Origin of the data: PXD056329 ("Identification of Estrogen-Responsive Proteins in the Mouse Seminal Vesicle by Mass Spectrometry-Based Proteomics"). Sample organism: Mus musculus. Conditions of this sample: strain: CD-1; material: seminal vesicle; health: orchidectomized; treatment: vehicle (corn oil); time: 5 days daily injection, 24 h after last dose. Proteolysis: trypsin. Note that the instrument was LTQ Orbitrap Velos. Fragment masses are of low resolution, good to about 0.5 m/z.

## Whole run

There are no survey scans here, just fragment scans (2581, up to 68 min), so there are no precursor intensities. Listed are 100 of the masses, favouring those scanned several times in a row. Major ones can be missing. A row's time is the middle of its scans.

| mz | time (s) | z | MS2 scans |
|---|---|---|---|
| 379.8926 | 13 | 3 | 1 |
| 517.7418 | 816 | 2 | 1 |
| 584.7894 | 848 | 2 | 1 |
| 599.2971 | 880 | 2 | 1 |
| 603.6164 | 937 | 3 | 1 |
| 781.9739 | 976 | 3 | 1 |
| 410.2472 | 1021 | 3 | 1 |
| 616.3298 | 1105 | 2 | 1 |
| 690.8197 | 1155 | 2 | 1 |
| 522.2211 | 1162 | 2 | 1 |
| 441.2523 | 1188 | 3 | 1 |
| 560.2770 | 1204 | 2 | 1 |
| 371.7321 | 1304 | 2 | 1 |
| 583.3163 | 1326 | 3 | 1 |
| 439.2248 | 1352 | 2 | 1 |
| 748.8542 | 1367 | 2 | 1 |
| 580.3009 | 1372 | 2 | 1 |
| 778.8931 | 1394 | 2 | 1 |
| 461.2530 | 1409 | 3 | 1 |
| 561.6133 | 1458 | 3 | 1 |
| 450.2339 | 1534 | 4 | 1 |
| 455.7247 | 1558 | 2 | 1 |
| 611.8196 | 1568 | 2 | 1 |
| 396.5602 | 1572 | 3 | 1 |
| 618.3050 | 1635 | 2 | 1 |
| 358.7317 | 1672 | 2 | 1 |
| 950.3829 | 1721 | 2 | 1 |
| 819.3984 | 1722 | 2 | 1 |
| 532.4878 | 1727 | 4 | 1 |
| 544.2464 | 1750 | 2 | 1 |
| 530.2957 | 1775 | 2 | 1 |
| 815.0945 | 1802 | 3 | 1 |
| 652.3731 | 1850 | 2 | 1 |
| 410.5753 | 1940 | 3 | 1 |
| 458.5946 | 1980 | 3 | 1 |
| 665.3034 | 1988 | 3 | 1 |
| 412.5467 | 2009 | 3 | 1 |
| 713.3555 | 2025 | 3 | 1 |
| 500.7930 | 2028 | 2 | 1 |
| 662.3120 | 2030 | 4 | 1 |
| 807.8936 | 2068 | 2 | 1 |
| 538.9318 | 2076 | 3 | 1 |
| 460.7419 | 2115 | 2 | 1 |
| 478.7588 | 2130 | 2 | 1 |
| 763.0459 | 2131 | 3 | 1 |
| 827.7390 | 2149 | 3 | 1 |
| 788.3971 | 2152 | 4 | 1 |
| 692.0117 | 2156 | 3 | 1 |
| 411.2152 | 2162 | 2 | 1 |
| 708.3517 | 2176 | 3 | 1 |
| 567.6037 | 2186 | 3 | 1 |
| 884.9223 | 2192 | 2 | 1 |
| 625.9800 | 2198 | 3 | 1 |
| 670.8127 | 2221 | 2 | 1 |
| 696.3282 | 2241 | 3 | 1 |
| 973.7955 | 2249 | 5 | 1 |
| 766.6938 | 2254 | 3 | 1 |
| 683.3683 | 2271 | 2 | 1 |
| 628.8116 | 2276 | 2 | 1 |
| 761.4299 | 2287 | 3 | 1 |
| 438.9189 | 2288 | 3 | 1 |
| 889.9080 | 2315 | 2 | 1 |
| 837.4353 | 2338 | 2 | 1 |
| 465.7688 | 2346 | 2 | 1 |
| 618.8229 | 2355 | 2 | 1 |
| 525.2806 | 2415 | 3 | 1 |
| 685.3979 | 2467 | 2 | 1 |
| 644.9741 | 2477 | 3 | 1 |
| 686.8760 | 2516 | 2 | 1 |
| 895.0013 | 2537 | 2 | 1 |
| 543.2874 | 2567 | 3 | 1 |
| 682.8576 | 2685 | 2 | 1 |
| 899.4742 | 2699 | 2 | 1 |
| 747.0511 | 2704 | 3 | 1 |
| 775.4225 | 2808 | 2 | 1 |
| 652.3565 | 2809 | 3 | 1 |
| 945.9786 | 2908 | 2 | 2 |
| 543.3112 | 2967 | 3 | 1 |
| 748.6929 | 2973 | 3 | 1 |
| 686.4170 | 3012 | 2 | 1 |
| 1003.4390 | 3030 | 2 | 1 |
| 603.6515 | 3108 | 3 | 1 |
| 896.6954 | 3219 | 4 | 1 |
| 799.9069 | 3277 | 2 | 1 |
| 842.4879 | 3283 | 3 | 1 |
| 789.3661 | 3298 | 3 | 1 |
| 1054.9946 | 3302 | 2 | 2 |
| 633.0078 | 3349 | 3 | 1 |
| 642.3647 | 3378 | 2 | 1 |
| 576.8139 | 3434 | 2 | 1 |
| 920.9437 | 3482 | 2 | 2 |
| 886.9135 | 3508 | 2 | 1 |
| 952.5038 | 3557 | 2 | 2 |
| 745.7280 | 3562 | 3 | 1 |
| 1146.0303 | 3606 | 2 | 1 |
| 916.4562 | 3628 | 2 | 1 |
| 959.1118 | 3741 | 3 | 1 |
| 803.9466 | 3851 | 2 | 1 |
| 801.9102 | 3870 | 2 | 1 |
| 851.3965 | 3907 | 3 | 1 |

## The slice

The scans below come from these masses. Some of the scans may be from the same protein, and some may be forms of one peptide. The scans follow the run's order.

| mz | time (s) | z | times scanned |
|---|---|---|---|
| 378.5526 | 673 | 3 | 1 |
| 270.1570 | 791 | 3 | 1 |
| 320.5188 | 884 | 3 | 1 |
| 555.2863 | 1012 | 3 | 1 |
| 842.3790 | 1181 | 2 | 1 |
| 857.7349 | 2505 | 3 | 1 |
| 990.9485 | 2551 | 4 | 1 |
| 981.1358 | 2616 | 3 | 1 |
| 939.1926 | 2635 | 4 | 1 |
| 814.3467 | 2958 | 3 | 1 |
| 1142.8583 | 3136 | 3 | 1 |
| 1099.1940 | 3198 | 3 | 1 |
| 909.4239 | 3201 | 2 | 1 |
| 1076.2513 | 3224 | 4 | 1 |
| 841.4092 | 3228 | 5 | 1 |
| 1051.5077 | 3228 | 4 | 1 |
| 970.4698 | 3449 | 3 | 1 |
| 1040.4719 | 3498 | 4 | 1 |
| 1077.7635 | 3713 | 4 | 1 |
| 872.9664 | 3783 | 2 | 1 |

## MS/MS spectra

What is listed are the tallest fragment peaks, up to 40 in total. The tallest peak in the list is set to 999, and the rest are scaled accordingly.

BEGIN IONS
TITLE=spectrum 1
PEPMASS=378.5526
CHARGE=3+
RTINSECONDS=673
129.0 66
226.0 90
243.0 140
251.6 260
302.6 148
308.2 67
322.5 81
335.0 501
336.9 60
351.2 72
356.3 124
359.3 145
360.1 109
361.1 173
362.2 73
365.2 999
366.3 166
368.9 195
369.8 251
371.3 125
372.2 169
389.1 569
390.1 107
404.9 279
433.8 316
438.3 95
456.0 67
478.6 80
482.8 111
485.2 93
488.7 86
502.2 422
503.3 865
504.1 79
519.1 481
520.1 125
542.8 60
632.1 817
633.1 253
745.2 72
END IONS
Assigned peaks: 502.2 is y4, 251.6 is y4++, 365.2 is y6++ +IL, 438.3 is y7++ +F, 503.3 is y8++ +E, 519.1 is b4, 632.1 is b5 +L, 129.0 is y1-H2O, 372.2 is b6-H2O++, 485.2 is b8-H2O++ or y4-NH3, 520.1 is b4 isotope, 633.1 is b5 isotope
ID: EEFILEILK
Estimated confidence: 50%
Competing matches: PGLPHIC[Carbamidomethyl]VLK - 10%
Source protein: Titin (Ttn, A2ASS6), if the peptide is right

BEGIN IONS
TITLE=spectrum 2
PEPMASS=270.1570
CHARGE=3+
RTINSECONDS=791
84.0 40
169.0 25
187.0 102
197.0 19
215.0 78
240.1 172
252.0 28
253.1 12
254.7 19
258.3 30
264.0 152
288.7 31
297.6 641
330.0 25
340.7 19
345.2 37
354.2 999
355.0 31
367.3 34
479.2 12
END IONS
Assigned peaks: 479.2 is y4, 240.1 is y4++, 297.6 is y5++ +D, 354.2 is y6++ +L, 215.0 is b2 +TL, 330.0 is b3 +D, 288.7 is y5-H2O++, 345.2 is y6-H2O++, 187.0 is a2, 264.0 is parent-H2O+++
ID: TLDGFKK
Estimated confidence: 98%
Source protein: Protein disulfide-isomerase (P4hb, P09103)

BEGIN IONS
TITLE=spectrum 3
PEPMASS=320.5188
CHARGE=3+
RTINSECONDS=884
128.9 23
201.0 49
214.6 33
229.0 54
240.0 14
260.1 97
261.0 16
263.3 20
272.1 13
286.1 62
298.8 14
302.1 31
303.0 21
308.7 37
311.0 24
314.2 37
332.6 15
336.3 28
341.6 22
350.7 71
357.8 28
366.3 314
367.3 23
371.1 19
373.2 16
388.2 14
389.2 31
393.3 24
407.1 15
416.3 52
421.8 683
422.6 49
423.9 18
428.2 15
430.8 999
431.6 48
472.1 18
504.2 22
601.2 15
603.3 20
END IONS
Assigned peaks: 260.1 is y2 +IK, 603.3 is y5 +DDL, 366.3 is y6++ +K, 350.7 is b6++
ID: DLKDDLIK
Estimated confidence: 99%
Source protein: CDK2-associated and cullin domain-containing protein 1 (Cacul1, Q8R0X2)

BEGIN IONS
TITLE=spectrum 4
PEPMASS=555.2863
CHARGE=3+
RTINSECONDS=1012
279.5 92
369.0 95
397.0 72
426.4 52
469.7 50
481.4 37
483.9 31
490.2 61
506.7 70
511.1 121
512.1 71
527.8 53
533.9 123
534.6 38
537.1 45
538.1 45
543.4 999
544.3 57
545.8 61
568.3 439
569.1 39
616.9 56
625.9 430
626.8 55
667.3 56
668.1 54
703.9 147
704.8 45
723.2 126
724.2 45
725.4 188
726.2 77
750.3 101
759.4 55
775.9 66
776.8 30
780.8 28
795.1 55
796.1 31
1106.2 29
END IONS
Assigned peaks: 511.1 is y4, 723.2 is y6 +PD, 426.4 is y7++ +K, 490.2 is y8++ +Q, 568.3 is y10++ +GV, 625.9 is y11++ +D, 703.9 is y13++ +GV, 397.0 is b4-NH3, 750.3 is b14-H2O++, 724.2 is y6 isotope
ID: QEGVDGVQKPDVQHK
Estimated confidence: 99%
Source protein: Alpha-1B-glycoprotein (A1bg, Q19LI2)

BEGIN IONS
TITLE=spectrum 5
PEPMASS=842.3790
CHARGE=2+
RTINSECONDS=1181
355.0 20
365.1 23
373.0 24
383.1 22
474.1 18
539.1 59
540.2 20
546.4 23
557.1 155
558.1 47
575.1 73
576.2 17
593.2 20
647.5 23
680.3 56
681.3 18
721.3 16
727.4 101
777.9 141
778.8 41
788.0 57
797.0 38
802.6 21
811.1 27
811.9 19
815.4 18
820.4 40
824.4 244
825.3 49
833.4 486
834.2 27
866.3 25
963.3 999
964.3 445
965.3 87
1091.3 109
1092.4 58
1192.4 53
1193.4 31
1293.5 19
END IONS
Assigned peaks: 680.3 is y5, 866.3 is y7 +GE, 963.3 is y8 +P, 1091.3 is y9 +K, 546.4 is y9++, 1192.4 is y10 +T, 647.5 is y11++ +T, 727.4 is y12++ +C[Carbamidomethyl], 777.9 is y13++ +T, 721.3 is b6, 373.0 is b3-H2O, 474.1 is b4-H2O, 575.1 is b5-H2O, 833.4 is parent-H2O++, 576.2 is b5-H2O isotope, 681.3 is y5 isotope, 964.3 is y8 isotope, 1092.4 is y9 isotope, 1193.4 is y10 isotope
ID: ETC[Carbamidomethyl]TTKPGETC[Carbamidomethyl]MIR
Estimated confidence: 99%
Source protein: Prostate and testis expressed 6 (Pate6, Q9CQB8)

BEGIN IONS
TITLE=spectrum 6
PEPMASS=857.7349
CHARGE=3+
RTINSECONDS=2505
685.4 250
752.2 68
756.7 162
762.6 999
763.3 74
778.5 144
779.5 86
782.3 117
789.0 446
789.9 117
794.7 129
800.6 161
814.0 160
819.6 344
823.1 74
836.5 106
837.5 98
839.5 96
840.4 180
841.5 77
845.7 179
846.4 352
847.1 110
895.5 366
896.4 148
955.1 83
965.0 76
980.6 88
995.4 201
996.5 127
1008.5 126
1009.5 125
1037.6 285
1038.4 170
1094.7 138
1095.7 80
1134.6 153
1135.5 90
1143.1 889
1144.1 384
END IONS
Assigned peaks: 685.4 is y11++, 778.5 is y12++ +W, 847.1 is y13++ +H, 895.5 is y14++ +P, 1094.7 is y19++, 1143.1 is y20++ +P, 762.6 is y20+++, 800.6 is y21+++ +N, 819.6 is y22+++ +G, 782.3 is b9, 980.6 is y8 or y16++, 1037.6 is y18++ or b19-H2O++
ID: N[Deamidated]GNPNGGGLPHWPEYDQKEGYLK
Estimated confidence: 50%
Competing matches: NGNPN[Deamidated]GGGLPHWPEYDQKEGYLK - 20%; NGN[Deamidated]PNGGGLPHWPEYDQKEGYLK - 10%
Source protein: Carboxylesterase 1D (Ces1d, Q8VCT4)

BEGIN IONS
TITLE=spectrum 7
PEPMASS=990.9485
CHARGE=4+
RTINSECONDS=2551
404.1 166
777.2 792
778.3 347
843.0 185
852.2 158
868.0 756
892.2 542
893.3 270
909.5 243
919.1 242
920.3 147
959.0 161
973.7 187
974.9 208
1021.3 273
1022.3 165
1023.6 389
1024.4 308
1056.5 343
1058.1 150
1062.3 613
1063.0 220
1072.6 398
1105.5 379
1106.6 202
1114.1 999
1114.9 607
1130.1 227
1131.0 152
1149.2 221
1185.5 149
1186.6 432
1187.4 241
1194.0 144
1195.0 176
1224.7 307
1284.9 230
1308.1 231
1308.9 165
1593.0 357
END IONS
Assigned peaks: 404.1 is y3 +NDR, 777.2 is y6 +PYL, 892.2 is y7 +D, 1021.3 is y8 +E, 1149.2 is y9 +Q, 868.0 is y14++, 1072.6 is y18++, 1130.1 is y19++ +D, 1194.0 is y20++ +Q, 1308.1 is y22++ +DL, 852.2 is b16++, 909.5 is b17++ +D, 1114.1 is b21++, 1284.9 is b24++ +PDE, 1593.0 is b29++, 1062.3 is b29+++, 1186.6 is b32+++ +PYL, 1224.7 is b33+++ +N, 1023.6 is y17++ or b28+++, 778.3 is y6 isotope, 893.3 is y7 isotope, 1022.3 is y8 isotope
ID: ARENSDFVQGNGADLQDPAKIPDEEDQEDPYLNDR
Estimated confidence: 90%
Source protein: Fibulin-1 (Fbln1, Q08879)

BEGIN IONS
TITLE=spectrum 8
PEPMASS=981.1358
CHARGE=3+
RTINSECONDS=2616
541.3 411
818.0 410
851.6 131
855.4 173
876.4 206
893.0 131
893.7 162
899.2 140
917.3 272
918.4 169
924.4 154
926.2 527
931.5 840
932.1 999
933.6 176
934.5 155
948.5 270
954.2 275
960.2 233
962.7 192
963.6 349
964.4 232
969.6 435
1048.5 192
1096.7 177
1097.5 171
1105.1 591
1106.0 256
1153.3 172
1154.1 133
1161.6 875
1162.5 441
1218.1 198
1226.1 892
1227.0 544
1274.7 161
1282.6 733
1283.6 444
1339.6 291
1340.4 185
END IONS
Assigned peaks: 932.1 is y15++, 1218.1 is y20++, 948.5 is y24+++, 876.4 is b15++, 1048.5 is b18++ +DQT, 1105.1 is b19++ +L, 1161.6 is b20++ +L, 1226.1 is b21++ +E, 818.0 is b21+++, 1339.6 is b23++ +LN, 893.7 is b23+++, 855.4 is y21+++ or b22+++
ID: VAHAKEENLSM[Oxidation]HQM[Oxidation]LDQTLLELNNM
Estimated confidence: 98%
Source protein: Tropomyosin 1, alpha (Tpm1, F8WID5)

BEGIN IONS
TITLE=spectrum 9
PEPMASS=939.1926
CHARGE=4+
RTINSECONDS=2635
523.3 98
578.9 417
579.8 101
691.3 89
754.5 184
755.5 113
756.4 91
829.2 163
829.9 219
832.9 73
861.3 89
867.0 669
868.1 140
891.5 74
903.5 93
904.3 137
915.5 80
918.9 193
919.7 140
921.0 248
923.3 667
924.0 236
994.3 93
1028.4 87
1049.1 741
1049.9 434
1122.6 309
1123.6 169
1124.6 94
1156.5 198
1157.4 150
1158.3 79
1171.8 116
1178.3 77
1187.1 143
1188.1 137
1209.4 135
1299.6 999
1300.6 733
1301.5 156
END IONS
Assigned peaks: 754.5 is y12++, 1049.1 is y17++, 1122.6 is y18++ +F, 1187.1 is y19++ +E, 1299.6 is y21++ +PQ, 867.0 is y21+++, 1171.8 is y29+++, 1209.4 is y30+++ +L, 691.3 is b6, 891.5 is b8 +LS, 1028.4 is b9 +H, 1156.5 is b10 +Q, 578.9 is b10++, 1178.3 is y19-H2O++, 919.7 is b16-H2O++, 1157.4 is b10 isotope
ID: KLC[Carbamidomethyl]M[Oxidation]AALSHQPQEFPTYVEPTNDEIC[Carbamidomethyl]EAFRR
Estimated confidence: 90%
Source protein: Vitamin D-binding protein (Gc, P21614)

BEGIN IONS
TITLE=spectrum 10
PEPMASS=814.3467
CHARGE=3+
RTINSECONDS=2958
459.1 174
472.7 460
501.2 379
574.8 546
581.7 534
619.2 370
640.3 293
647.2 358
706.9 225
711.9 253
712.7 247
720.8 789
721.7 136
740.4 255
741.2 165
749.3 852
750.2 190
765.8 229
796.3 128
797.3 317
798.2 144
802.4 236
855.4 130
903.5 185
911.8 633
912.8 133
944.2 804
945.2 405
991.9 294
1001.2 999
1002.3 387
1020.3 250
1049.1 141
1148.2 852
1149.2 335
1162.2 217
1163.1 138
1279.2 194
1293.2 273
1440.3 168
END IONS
Assigned peaks: 459.1 is y5, 619.2 is y6 +C[Carbamidomethyl], 944.2 is y9 +PDI, 472.7 is y9++, 1001.2 is y10 +G, 501.2 is y10++, 1148.2 is y11 +F, 574.8 is y11++, 1279.2 is y12 +M, 640.3 is y12++, 1049.1 is b9, 1162.2 is b10 +I, 581.7 is b10++, 1293.2 is b11 +M, 647.2 is b11++, 1440.3 is b12 +F, 720.8 is b12++, 749.3 is b13++ +G, 855.4 is b15++ +PD, 911.8 is b16++ +I, 711.9 is b12-H2O++ or b12-NH3++, 991.9 is b17++ or y18-H2O++, 1020.3 is b18++ or y19-H2O++, 945.2 is y9 isotope, 1002.3 is y10 isotope, 1149.2 is y11 isotope, 1163.1 is b10 isotope
ID: DMHGDSEYNIMFGPDIC[Carbamidomethyl]GPGTK
Estimated confidence: 99%
Source protein: Calreticulin (Calr, P14211)

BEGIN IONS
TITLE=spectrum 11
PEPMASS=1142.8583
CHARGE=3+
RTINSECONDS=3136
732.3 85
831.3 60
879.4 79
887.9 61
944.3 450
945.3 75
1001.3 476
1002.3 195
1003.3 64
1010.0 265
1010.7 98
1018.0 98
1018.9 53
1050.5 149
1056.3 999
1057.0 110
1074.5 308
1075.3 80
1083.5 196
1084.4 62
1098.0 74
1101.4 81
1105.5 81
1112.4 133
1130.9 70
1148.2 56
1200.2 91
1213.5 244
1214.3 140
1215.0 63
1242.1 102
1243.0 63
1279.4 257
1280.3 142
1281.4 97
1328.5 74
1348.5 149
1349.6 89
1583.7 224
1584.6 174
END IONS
Compared with scan 10, this peptide measures about 985.53 Da heavier. Shared peaks include scan 10's y9, y10, y11 and y12. Moved by the same mass, divided by the ion's charge: scan 10's b10++ to 1074.5 (b19++ here), b12++ to 1213.5 (b21++ here), b13++ to 1242.1 (b22++ here).
Assigned peaks: 732.3 is y7, 944.3 is y9 +PD, 1001.3 is y10 +G, 1148.2 is y11 +F, 1279.4 is y12 +M, 1098.0 is y20++, 1583.7 is y29++, 1056.3 is y29+++, 1101.4 is b10, 879.4 is b16++, 1018.0 is b18++ +YN, 1074.5 is b19++ +I, 1213.5 is b21++ +MF, 1242.1 is b22++ +G, 1083.5 is b10-H2O, 1130.9 is b20-H2O++, 945.3 is y9 isotope, 1002.3 is y10 isotope, 1280.3 is y12 isotope
ID: LFPSGLDQKDMHGDSEYNIMFGPDIC[Carbamidomethyl]GPGTK
Estimated confidence: 90%
Source protein: Calreticulin (Calr, P14211)

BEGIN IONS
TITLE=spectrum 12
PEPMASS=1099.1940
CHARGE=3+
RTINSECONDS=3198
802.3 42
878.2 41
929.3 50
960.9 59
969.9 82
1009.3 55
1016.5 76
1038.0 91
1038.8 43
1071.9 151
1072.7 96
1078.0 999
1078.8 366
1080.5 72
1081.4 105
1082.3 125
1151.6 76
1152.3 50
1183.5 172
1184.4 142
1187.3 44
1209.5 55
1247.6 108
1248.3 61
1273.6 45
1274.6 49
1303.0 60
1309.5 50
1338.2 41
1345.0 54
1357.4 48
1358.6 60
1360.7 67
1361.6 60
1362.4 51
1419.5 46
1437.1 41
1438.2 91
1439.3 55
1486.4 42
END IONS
Assigned peaks: 878.2 is y8, 1009.3 is y9 +M, 1080.5 is y10 +A, 969.9 is y17++, 1183.5 is y21++, 1247.6 is y22++ +K, 1038.0 is y27+++, 802.3 is b7, 929.3 is b16++, 1309.5 is b23++, 1345.0 is b24++ +A, 1437.1 is b26++ +LA, 1082.3 is y19-H2O++
ID: ALFQDVQKPSQDEWGKTQEAMEAALAM[Oxidation]EK
Estimated confidence: 85%
Competing matches: ALFQDVQKPSQDEWGKTQEAM[Oxidation]EAALAMEK - 10%
Source protein: Ferritin light chain 1 (Ftl1, P29391)

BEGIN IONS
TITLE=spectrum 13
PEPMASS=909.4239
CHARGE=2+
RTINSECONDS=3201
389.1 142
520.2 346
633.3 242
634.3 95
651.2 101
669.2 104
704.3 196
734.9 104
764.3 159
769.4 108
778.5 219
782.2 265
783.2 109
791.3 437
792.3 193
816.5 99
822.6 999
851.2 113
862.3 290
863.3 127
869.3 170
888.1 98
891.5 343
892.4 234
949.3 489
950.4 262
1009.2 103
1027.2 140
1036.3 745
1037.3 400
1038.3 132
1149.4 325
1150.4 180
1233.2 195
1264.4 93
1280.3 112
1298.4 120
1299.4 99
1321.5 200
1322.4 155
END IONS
Assigned peaks: 669.2 is y5, 782.2 is y6 +L, 869.3 is y7 +S, 949.3 is b8, 1036.3 is b9 +S, 1149.4 is b10 +L, 389.1 is y3-H2O, 651.2 is y5-H2O, 764.3 is y6-H2O, 783.2 is y6 isotope, 950.4 is b8 isotope, 1037.3 is b9 isotope, 1150.4 is b10 isotope
ID: M[Oxidation]EEDKSRGSLM[Oxidation]DFIK
Estimated confidence: 90%
Source protein: Solute carrier organic anion transporter family member 2A1 (Slco2a1, Q9EPT5)

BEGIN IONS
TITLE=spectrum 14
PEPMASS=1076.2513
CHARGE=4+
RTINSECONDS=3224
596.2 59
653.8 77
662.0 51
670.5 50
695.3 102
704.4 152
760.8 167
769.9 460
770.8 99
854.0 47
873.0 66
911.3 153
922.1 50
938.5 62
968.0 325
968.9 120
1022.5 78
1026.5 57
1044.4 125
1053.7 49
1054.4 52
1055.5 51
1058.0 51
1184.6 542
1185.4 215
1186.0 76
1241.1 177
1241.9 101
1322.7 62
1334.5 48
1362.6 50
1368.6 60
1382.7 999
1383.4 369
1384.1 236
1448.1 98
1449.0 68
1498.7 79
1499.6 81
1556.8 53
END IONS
Assigned peaks: 695.3 is y6, 670.5 is y11++, 1044.4 is y18++, 1184.6 is y21++ +PAI, 1241.1 is y22++ +L, 1334.5 is y24++ +AD, 1382.7 is y25++ +P, 1448.1 is y26++ +M, 1498.7 is y27++ +T, 1368.6 is y36+++, 1054.4 is b9, 596.2 is b10++ +H, 653.8 is b11++ +D, 704.4 is b12++ +T, 769.9 is b13++ +M, 854.0 is b15++ +PA, 911.3 is b16++ +D, 968.0 is b17++ +L, 760.8 is b13-H2O++, 1026.5 is a9
ID: KAHC[Carbamidomethyl]LSEVEHDTMPADLPAIAADFVEDQEVC[Carbamidomethyl]KNYAEAK
Estimated confidence: 90%
Source protein: Albumin (Alb, P07724)

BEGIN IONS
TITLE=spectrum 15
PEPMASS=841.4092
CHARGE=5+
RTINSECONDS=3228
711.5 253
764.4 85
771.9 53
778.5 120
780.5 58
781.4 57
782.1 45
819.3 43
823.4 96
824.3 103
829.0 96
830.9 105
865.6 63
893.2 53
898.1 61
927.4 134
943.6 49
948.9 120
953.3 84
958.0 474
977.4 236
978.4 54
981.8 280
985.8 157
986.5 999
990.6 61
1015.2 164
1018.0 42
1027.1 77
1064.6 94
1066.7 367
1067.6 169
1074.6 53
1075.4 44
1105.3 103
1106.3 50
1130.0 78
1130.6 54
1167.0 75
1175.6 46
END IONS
Assigned peaks: 764.4 is y14++, 1018.0 is b17++, 1074.6 is b18++ +L, 1175.6 is b20++ +TT, 927.4 is y16++ or b16-H2O++
ID: VYIGGEDYEKEFTPKDYLTTYYSFHSGPVAEQEIVK
Estimated confidence: 60%
Source protein: Indolethylamine N-methyltransferase (Inmt, P40936), if the peptide is right

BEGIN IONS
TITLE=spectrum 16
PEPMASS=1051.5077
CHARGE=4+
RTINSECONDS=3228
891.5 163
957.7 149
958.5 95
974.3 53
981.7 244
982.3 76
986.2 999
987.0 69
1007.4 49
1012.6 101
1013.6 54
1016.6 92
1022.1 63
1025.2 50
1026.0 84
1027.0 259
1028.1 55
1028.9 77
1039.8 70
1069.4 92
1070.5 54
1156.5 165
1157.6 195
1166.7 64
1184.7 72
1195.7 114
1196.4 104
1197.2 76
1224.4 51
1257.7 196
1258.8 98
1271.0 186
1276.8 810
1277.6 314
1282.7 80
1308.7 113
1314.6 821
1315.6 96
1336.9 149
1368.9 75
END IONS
Assigned peaks: 1012.6 is y9, 1069.4 is y10 +G, 1156.5 is y11 +S, 1336.9 is y23++, 891.5 is y23+++, 1195.7 is y30+++, 1276.8 is y33+++ +GGE, 1314.6 is y34+++ +I, 1016.6 is b25+++, 1013.6 is y9 isotope, 1070.5 is y10 isotope
ID: VYIGGEDYEKEFTPKDYLTTYYSFHSGPVAEQEIVK
Estimated confidence: 90%
Source protein: Indolethylamine N-methyltransferase (Inmt, P40936)

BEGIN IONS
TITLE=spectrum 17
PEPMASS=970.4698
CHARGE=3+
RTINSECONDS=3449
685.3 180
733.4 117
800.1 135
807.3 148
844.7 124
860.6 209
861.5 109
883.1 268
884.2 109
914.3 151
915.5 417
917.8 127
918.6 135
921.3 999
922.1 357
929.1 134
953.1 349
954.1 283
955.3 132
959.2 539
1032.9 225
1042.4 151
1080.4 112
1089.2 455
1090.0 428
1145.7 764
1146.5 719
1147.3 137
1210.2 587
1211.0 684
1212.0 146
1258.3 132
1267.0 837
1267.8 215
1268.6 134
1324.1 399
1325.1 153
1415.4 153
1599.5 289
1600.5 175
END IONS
Against scan 8, this peptide measures about 32.00 Da lighter. Shifted by that mass, divided by the ion's charge: that scan's b15++ to 860.6, b18++ to 1032.9, b19++ to 1089.2, b20++ to 1145.7, b21++ to 1210.2.
Assigned peaks: 733.4 is y6, 959.2 is y16++, 860.6 is b15++, 917.8 is b16++ +D, 1032.9 is b18++ +QT, 1089.2 is b19++ +L, 1145.7 is b20++ +L, 1210.2 is b21++ +E, 807.3 is b21+++, 1267.0 is b22++ +L, 1324.1 is b23++ +N, 883.1 is b23+++, 844.7 is y21+++ or b22+++
ID: VAHAKEENLSMHQMLDQTLLELNNM
Estimated confidence: 90%
Source protein: Tropomyosin 1, alpha (Tpm1, F8WID5)

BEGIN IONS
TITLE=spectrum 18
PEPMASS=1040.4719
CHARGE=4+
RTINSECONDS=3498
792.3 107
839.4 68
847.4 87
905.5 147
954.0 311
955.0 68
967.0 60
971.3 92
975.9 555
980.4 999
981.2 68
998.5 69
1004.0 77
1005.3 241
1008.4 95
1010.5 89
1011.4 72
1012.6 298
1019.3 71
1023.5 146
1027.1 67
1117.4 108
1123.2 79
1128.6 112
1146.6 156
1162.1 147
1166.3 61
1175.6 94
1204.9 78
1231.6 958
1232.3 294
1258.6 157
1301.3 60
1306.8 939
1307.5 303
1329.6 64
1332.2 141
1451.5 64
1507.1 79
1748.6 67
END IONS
Assigned peaks: 792.3 is y6, 905.5 is y7 +L, 847.4 is y14++, 1117.4 is y29+++, 1231.6 is y33+++, 1306.8 is y35+++ +PQ, 980.4 is b10, 1748.6 is b32++, 1307.5 is b13-H2O, 1175.6 is y31+++ or b22++
ID: [Acetyl]-AEPQPASSGLTDETAFSC[Carbamidomethyl]C[Carbamidomethyl]SDPDPSTKDFLLQQTM[Oxidation]LR
Estimated confidence: 90%
Source protein: Lactoylglutathione lyase (Glo1, Q9CPU0)

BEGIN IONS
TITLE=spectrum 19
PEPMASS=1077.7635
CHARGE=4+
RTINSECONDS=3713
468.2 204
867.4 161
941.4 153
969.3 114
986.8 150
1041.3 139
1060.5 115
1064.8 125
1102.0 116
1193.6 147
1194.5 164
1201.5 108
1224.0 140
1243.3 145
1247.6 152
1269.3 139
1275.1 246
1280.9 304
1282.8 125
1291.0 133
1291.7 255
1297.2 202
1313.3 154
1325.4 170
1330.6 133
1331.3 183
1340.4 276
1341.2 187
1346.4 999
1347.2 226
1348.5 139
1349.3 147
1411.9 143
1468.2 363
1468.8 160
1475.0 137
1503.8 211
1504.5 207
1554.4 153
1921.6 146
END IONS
Assigned peaks: 468.2 is y4, 867.4 is y8, 1041.3 is y10 +SS, 1201.5 is y11 +C[Carbamidomethyl], 1331.3 is y37+++, 986.8 is b19++, 1247.6 is b23++, 1411.9 is b26++ +AQE, 1468.2 is b27++ +I, 1503.8 is b28++ +A, 1554.4 is b29++ +T
ID: VFATPEDTEVSPNKGTLSVMDQFAQEIATC[Carbamidomethyl]SSNNGNPVPR
Estimated confidence: 90%
Source protein: Basal cell adhesion molecule (Bcam, Q9R069)

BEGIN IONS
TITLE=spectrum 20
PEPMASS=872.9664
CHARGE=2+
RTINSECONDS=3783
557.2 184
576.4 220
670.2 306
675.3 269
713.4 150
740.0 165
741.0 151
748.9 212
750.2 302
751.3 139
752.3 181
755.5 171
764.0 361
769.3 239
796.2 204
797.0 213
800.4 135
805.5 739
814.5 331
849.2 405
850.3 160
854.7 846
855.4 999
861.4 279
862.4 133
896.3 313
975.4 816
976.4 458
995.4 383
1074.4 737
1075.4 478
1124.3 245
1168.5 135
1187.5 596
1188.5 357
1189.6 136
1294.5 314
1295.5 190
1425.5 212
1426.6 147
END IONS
Assigned peaks: -
ID: not identified

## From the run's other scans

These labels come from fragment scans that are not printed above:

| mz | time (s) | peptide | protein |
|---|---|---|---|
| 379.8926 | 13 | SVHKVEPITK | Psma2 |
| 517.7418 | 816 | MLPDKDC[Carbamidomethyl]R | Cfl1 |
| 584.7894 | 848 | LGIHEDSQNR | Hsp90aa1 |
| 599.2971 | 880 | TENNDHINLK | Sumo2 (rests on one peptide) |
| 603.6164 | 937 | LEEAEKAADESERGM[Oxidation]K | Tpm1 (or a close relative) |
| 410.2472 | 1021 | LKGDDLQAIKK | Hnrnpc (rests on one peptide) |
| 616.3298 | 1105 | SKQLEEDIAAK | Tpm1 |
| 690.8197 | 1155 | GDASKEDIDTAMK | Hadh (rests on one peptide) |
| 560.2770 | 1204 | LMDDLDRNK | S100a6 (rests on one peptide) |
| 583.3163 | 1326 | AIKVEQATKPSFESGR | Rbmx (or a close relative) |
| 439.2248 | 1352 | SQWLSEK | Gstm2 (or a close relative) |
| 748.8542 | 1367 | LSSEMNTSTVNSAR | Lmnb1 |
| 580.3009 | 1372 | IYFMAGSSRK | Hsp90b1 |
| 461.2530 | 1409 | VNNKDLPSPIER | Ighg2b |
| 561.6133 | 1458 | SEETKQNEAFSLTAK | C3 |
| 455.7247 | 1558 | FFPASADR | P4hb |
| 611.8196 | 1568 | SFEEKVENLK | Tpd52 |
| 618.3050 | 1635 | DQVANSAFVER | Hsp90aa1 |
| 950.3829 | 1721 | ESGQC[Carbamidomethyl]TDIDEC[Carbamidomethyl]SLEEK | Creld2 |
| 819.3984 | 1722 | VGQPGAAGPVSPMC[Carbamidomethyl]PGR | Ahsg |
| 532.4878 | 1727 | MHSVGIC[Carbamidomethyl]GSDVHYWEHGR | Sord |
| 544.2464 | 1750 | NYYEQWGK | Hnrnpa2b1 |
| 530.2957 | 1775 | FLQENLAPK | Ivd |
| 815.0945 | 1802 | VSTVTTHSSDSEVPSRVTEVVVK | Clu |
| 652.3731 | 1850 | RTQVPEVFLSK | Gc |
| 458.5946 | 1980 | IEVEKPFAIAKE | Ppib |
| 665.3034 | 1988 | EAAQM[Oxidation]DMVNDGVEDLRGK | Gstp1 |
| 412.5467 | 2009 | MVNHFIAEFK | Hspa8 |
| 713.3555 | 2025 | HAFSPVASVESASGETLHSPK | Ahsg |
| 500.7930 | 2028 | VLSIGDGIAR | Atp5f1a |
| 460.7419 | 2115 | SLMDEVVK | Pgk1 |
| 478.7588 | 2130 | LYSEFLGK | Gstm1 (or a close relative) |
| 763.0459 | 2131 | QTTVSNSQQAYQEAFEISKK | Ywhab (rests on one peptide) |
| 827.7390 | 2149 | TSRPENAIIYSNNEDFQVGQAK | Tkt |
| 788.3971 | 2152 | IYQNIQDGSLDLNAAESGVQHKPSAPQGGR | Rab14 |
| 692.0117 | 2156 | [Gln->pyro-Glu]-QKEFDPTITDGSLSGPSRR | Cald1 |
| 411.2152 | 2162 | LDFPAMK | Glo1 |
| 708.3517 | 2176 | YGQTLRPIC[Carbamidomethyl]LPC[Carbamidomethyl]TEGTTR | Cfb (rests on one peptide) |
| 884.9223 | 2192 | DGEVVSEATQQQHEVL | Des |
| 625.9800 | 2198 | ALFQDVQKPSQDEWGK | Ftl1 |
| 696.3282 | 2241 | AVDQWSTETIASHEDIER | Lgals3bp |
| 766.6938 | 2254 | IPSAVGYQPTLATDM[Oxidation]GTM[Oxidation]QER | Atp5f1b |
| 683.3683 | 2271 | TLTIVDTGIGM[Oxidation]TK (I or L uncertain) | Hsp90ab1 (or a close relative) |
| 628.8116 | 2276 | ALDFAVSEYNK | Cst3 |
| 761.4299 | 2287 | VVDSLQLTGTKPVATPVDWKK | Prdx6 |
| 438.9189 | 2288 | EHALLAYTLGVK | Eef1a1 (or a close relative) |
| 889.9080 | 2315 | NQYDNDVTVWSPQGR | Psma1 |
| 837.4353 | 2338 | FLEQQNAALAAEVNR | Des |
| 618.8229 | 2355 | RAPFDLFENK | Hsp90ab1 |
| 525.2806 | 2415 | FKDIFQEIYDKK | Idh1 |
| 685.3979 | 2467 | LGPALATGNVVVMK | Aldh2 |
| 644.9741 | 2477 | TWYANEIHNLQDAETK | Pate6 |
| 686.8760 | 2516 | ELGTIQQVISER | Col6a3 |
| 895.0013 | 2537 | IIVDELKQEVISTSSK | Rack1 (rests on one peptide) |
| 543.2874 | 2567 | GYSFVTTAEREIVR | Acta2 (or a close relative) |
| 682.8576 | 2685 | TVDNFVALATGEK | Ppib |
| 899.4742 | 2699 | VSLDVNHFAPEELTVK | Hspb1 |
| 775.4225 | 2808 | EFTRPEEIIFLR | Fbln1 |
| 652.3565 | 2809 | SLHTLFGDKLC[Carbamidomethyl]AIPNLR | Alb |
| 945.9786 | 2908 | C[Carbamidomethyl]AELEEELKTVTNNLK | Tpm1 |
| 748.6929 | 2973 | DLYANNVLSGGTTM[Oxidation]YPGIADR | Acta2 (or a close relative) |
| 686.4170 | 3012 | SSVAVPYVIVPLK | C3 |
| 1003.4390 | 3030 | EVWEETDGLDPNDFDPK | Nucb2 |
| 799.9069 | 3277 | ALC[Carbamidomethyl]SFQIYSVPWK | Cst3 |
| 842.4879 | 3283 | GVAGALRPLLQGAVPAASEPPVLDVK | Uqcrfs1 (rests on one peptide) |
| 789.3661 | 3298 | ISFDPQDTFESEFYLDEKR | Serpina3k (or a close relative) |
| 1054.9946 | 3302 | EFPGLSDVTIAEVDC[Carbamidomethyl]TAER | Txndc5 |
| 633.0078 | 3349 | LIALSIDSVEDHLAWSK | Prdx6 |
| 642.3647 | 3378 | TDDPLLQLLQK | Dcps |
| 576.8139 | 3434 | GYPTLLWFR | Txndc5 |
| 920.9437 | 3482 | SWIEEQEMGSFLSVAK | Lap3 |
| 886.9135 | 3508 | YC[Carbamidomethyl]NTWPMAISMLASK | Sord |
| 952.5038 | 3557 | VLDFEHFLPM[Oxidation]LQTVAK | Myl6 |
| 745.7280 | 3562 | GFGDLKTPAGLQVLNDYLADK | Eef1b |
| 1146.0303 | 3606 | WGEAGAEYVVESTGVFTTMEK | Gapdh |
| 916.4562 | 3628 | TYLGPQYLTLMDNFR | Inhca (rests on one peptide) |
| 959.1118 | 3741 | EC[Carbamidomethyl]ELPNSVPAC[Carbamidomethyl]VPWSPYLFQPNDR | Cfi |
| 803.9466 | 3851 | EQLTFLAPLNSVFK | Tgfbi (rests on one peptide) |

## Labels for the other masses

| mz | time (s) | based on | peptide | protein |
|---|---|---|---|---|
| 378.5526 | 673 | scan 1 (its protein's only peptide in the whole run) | EEFILEILK (only a guess) | Ttn, if the peptide is right (rests on one peptide) |
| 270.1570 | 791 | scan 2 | TLDGFKK | P4hb |
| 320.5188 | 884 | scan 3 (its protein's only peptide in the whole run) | DLKDDLIK | Cacul1 (rests on one peptide) |
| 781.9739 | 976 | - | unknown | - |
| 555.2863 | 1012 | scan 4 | QEGVDGVQKPDVQHK | A1bg |
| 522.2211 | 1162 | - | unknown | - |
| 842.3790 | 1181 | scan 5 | ETC[Carbamidomethyl]TTKPGETC[Carbamidomethyl]MIR | Pate6 |
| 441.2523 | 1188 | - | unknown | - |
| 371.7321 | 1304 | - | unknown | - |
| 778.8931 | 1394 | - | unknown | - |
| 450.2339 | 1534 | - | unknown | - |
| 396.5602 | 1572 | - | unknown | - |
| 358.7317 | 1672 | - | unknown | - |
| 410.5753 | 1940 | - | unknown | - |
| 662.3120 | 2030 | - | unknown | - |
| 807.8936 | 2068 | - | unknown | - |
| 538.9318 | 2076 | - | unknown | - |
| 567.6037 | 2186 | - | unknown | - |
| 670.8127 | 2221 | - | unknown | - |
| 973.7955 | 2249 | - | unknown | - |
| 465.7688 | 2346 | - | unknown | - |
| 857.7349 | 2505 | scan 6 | N[Deamidated]GNPNGGGLPHWPEYDQKEGYLK (site uncertain) | Ces1d |
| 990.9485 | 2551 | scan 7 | ARENSDFVQGNGADLQDPAKIPDEEDQEDPYLNDR | Fbln1 |
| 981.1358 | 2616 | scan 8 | VAHAKEENLSM[Oxidation]HQM[Oxidation]LDQTLLELNNM | Tpm1 |
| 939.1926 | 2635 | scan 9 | KLC[Carbamidomethyl]M[Oxidation]AALSHQPQEFPTYVEPTNDEIC[Carbamidomethyl]EAFRR | Gc |
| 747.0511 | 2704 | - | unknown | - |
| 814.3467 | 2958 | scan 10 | DMHGDSEYNIMFGPDIC[Carbamidomethyl]GPGTK | Calr |
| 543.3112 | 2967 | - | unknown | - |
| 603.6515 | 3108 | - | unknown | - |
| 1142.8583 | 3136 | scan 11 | LFPSGLDQKDMHGDSEYNIMFGPDIC[Carbamidomethyl]GPGTK | Calr |
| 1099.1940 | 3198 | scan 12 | ALFQDVQKPSQDEWGKTQEAMEAALAM[Oxidation]EK (site uncertain) | Ftl1 |
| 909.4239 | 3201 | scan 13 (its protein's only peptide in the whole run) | M[Oxidation]EEDKSRGSLM[Oxidation]DFIK | Slco2a1 (rests on one peptide) |
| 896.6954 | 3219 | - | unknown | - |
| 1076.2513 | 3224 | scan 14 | KAHC[Carbamidomethyl]LSEVEHDTMPADLPAIAADFVEDQEVC[Carbamidomethyl]KNYAEAK | Alb |
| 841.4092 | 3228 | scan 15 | VYIGGEDYEKEFTPKDYLTTYYSFHSGPVAEQEIVK (uncertain) | Inmt, if the peptide is right |
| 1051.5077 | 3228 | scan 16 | VYIGGEDYEKEFTPKDYLTTYYSFHSGPVAEQEIVK | Inmt |
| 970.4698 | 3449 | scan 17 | VAHAKEENLSMHQMLDQTLLELNNM | Tpm1 |
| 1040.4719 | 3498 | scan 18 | [Acetyl]-AEPQPASSGLTDETAFSC[Carbamidomethyl]C[Carbamidomethyl]SDPDPSTKDFLLQQTM[Oxidation]LR | Glo1 |
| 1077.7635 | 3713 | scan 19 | VFATPEDTEVSPNKGTLSVMDQFAQEIATC[Carbamidomethyl]SSNNGNPVPR | Bcam |
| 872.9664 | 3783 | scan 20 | unknown | - |
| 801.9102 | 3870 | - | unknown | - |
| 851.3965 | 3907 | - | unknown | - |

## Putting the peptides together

- Scans 10 and 11: 2 peptides of Calreticulin (Calr, P14211). These scans cover residues 112-142 of its 416 residues.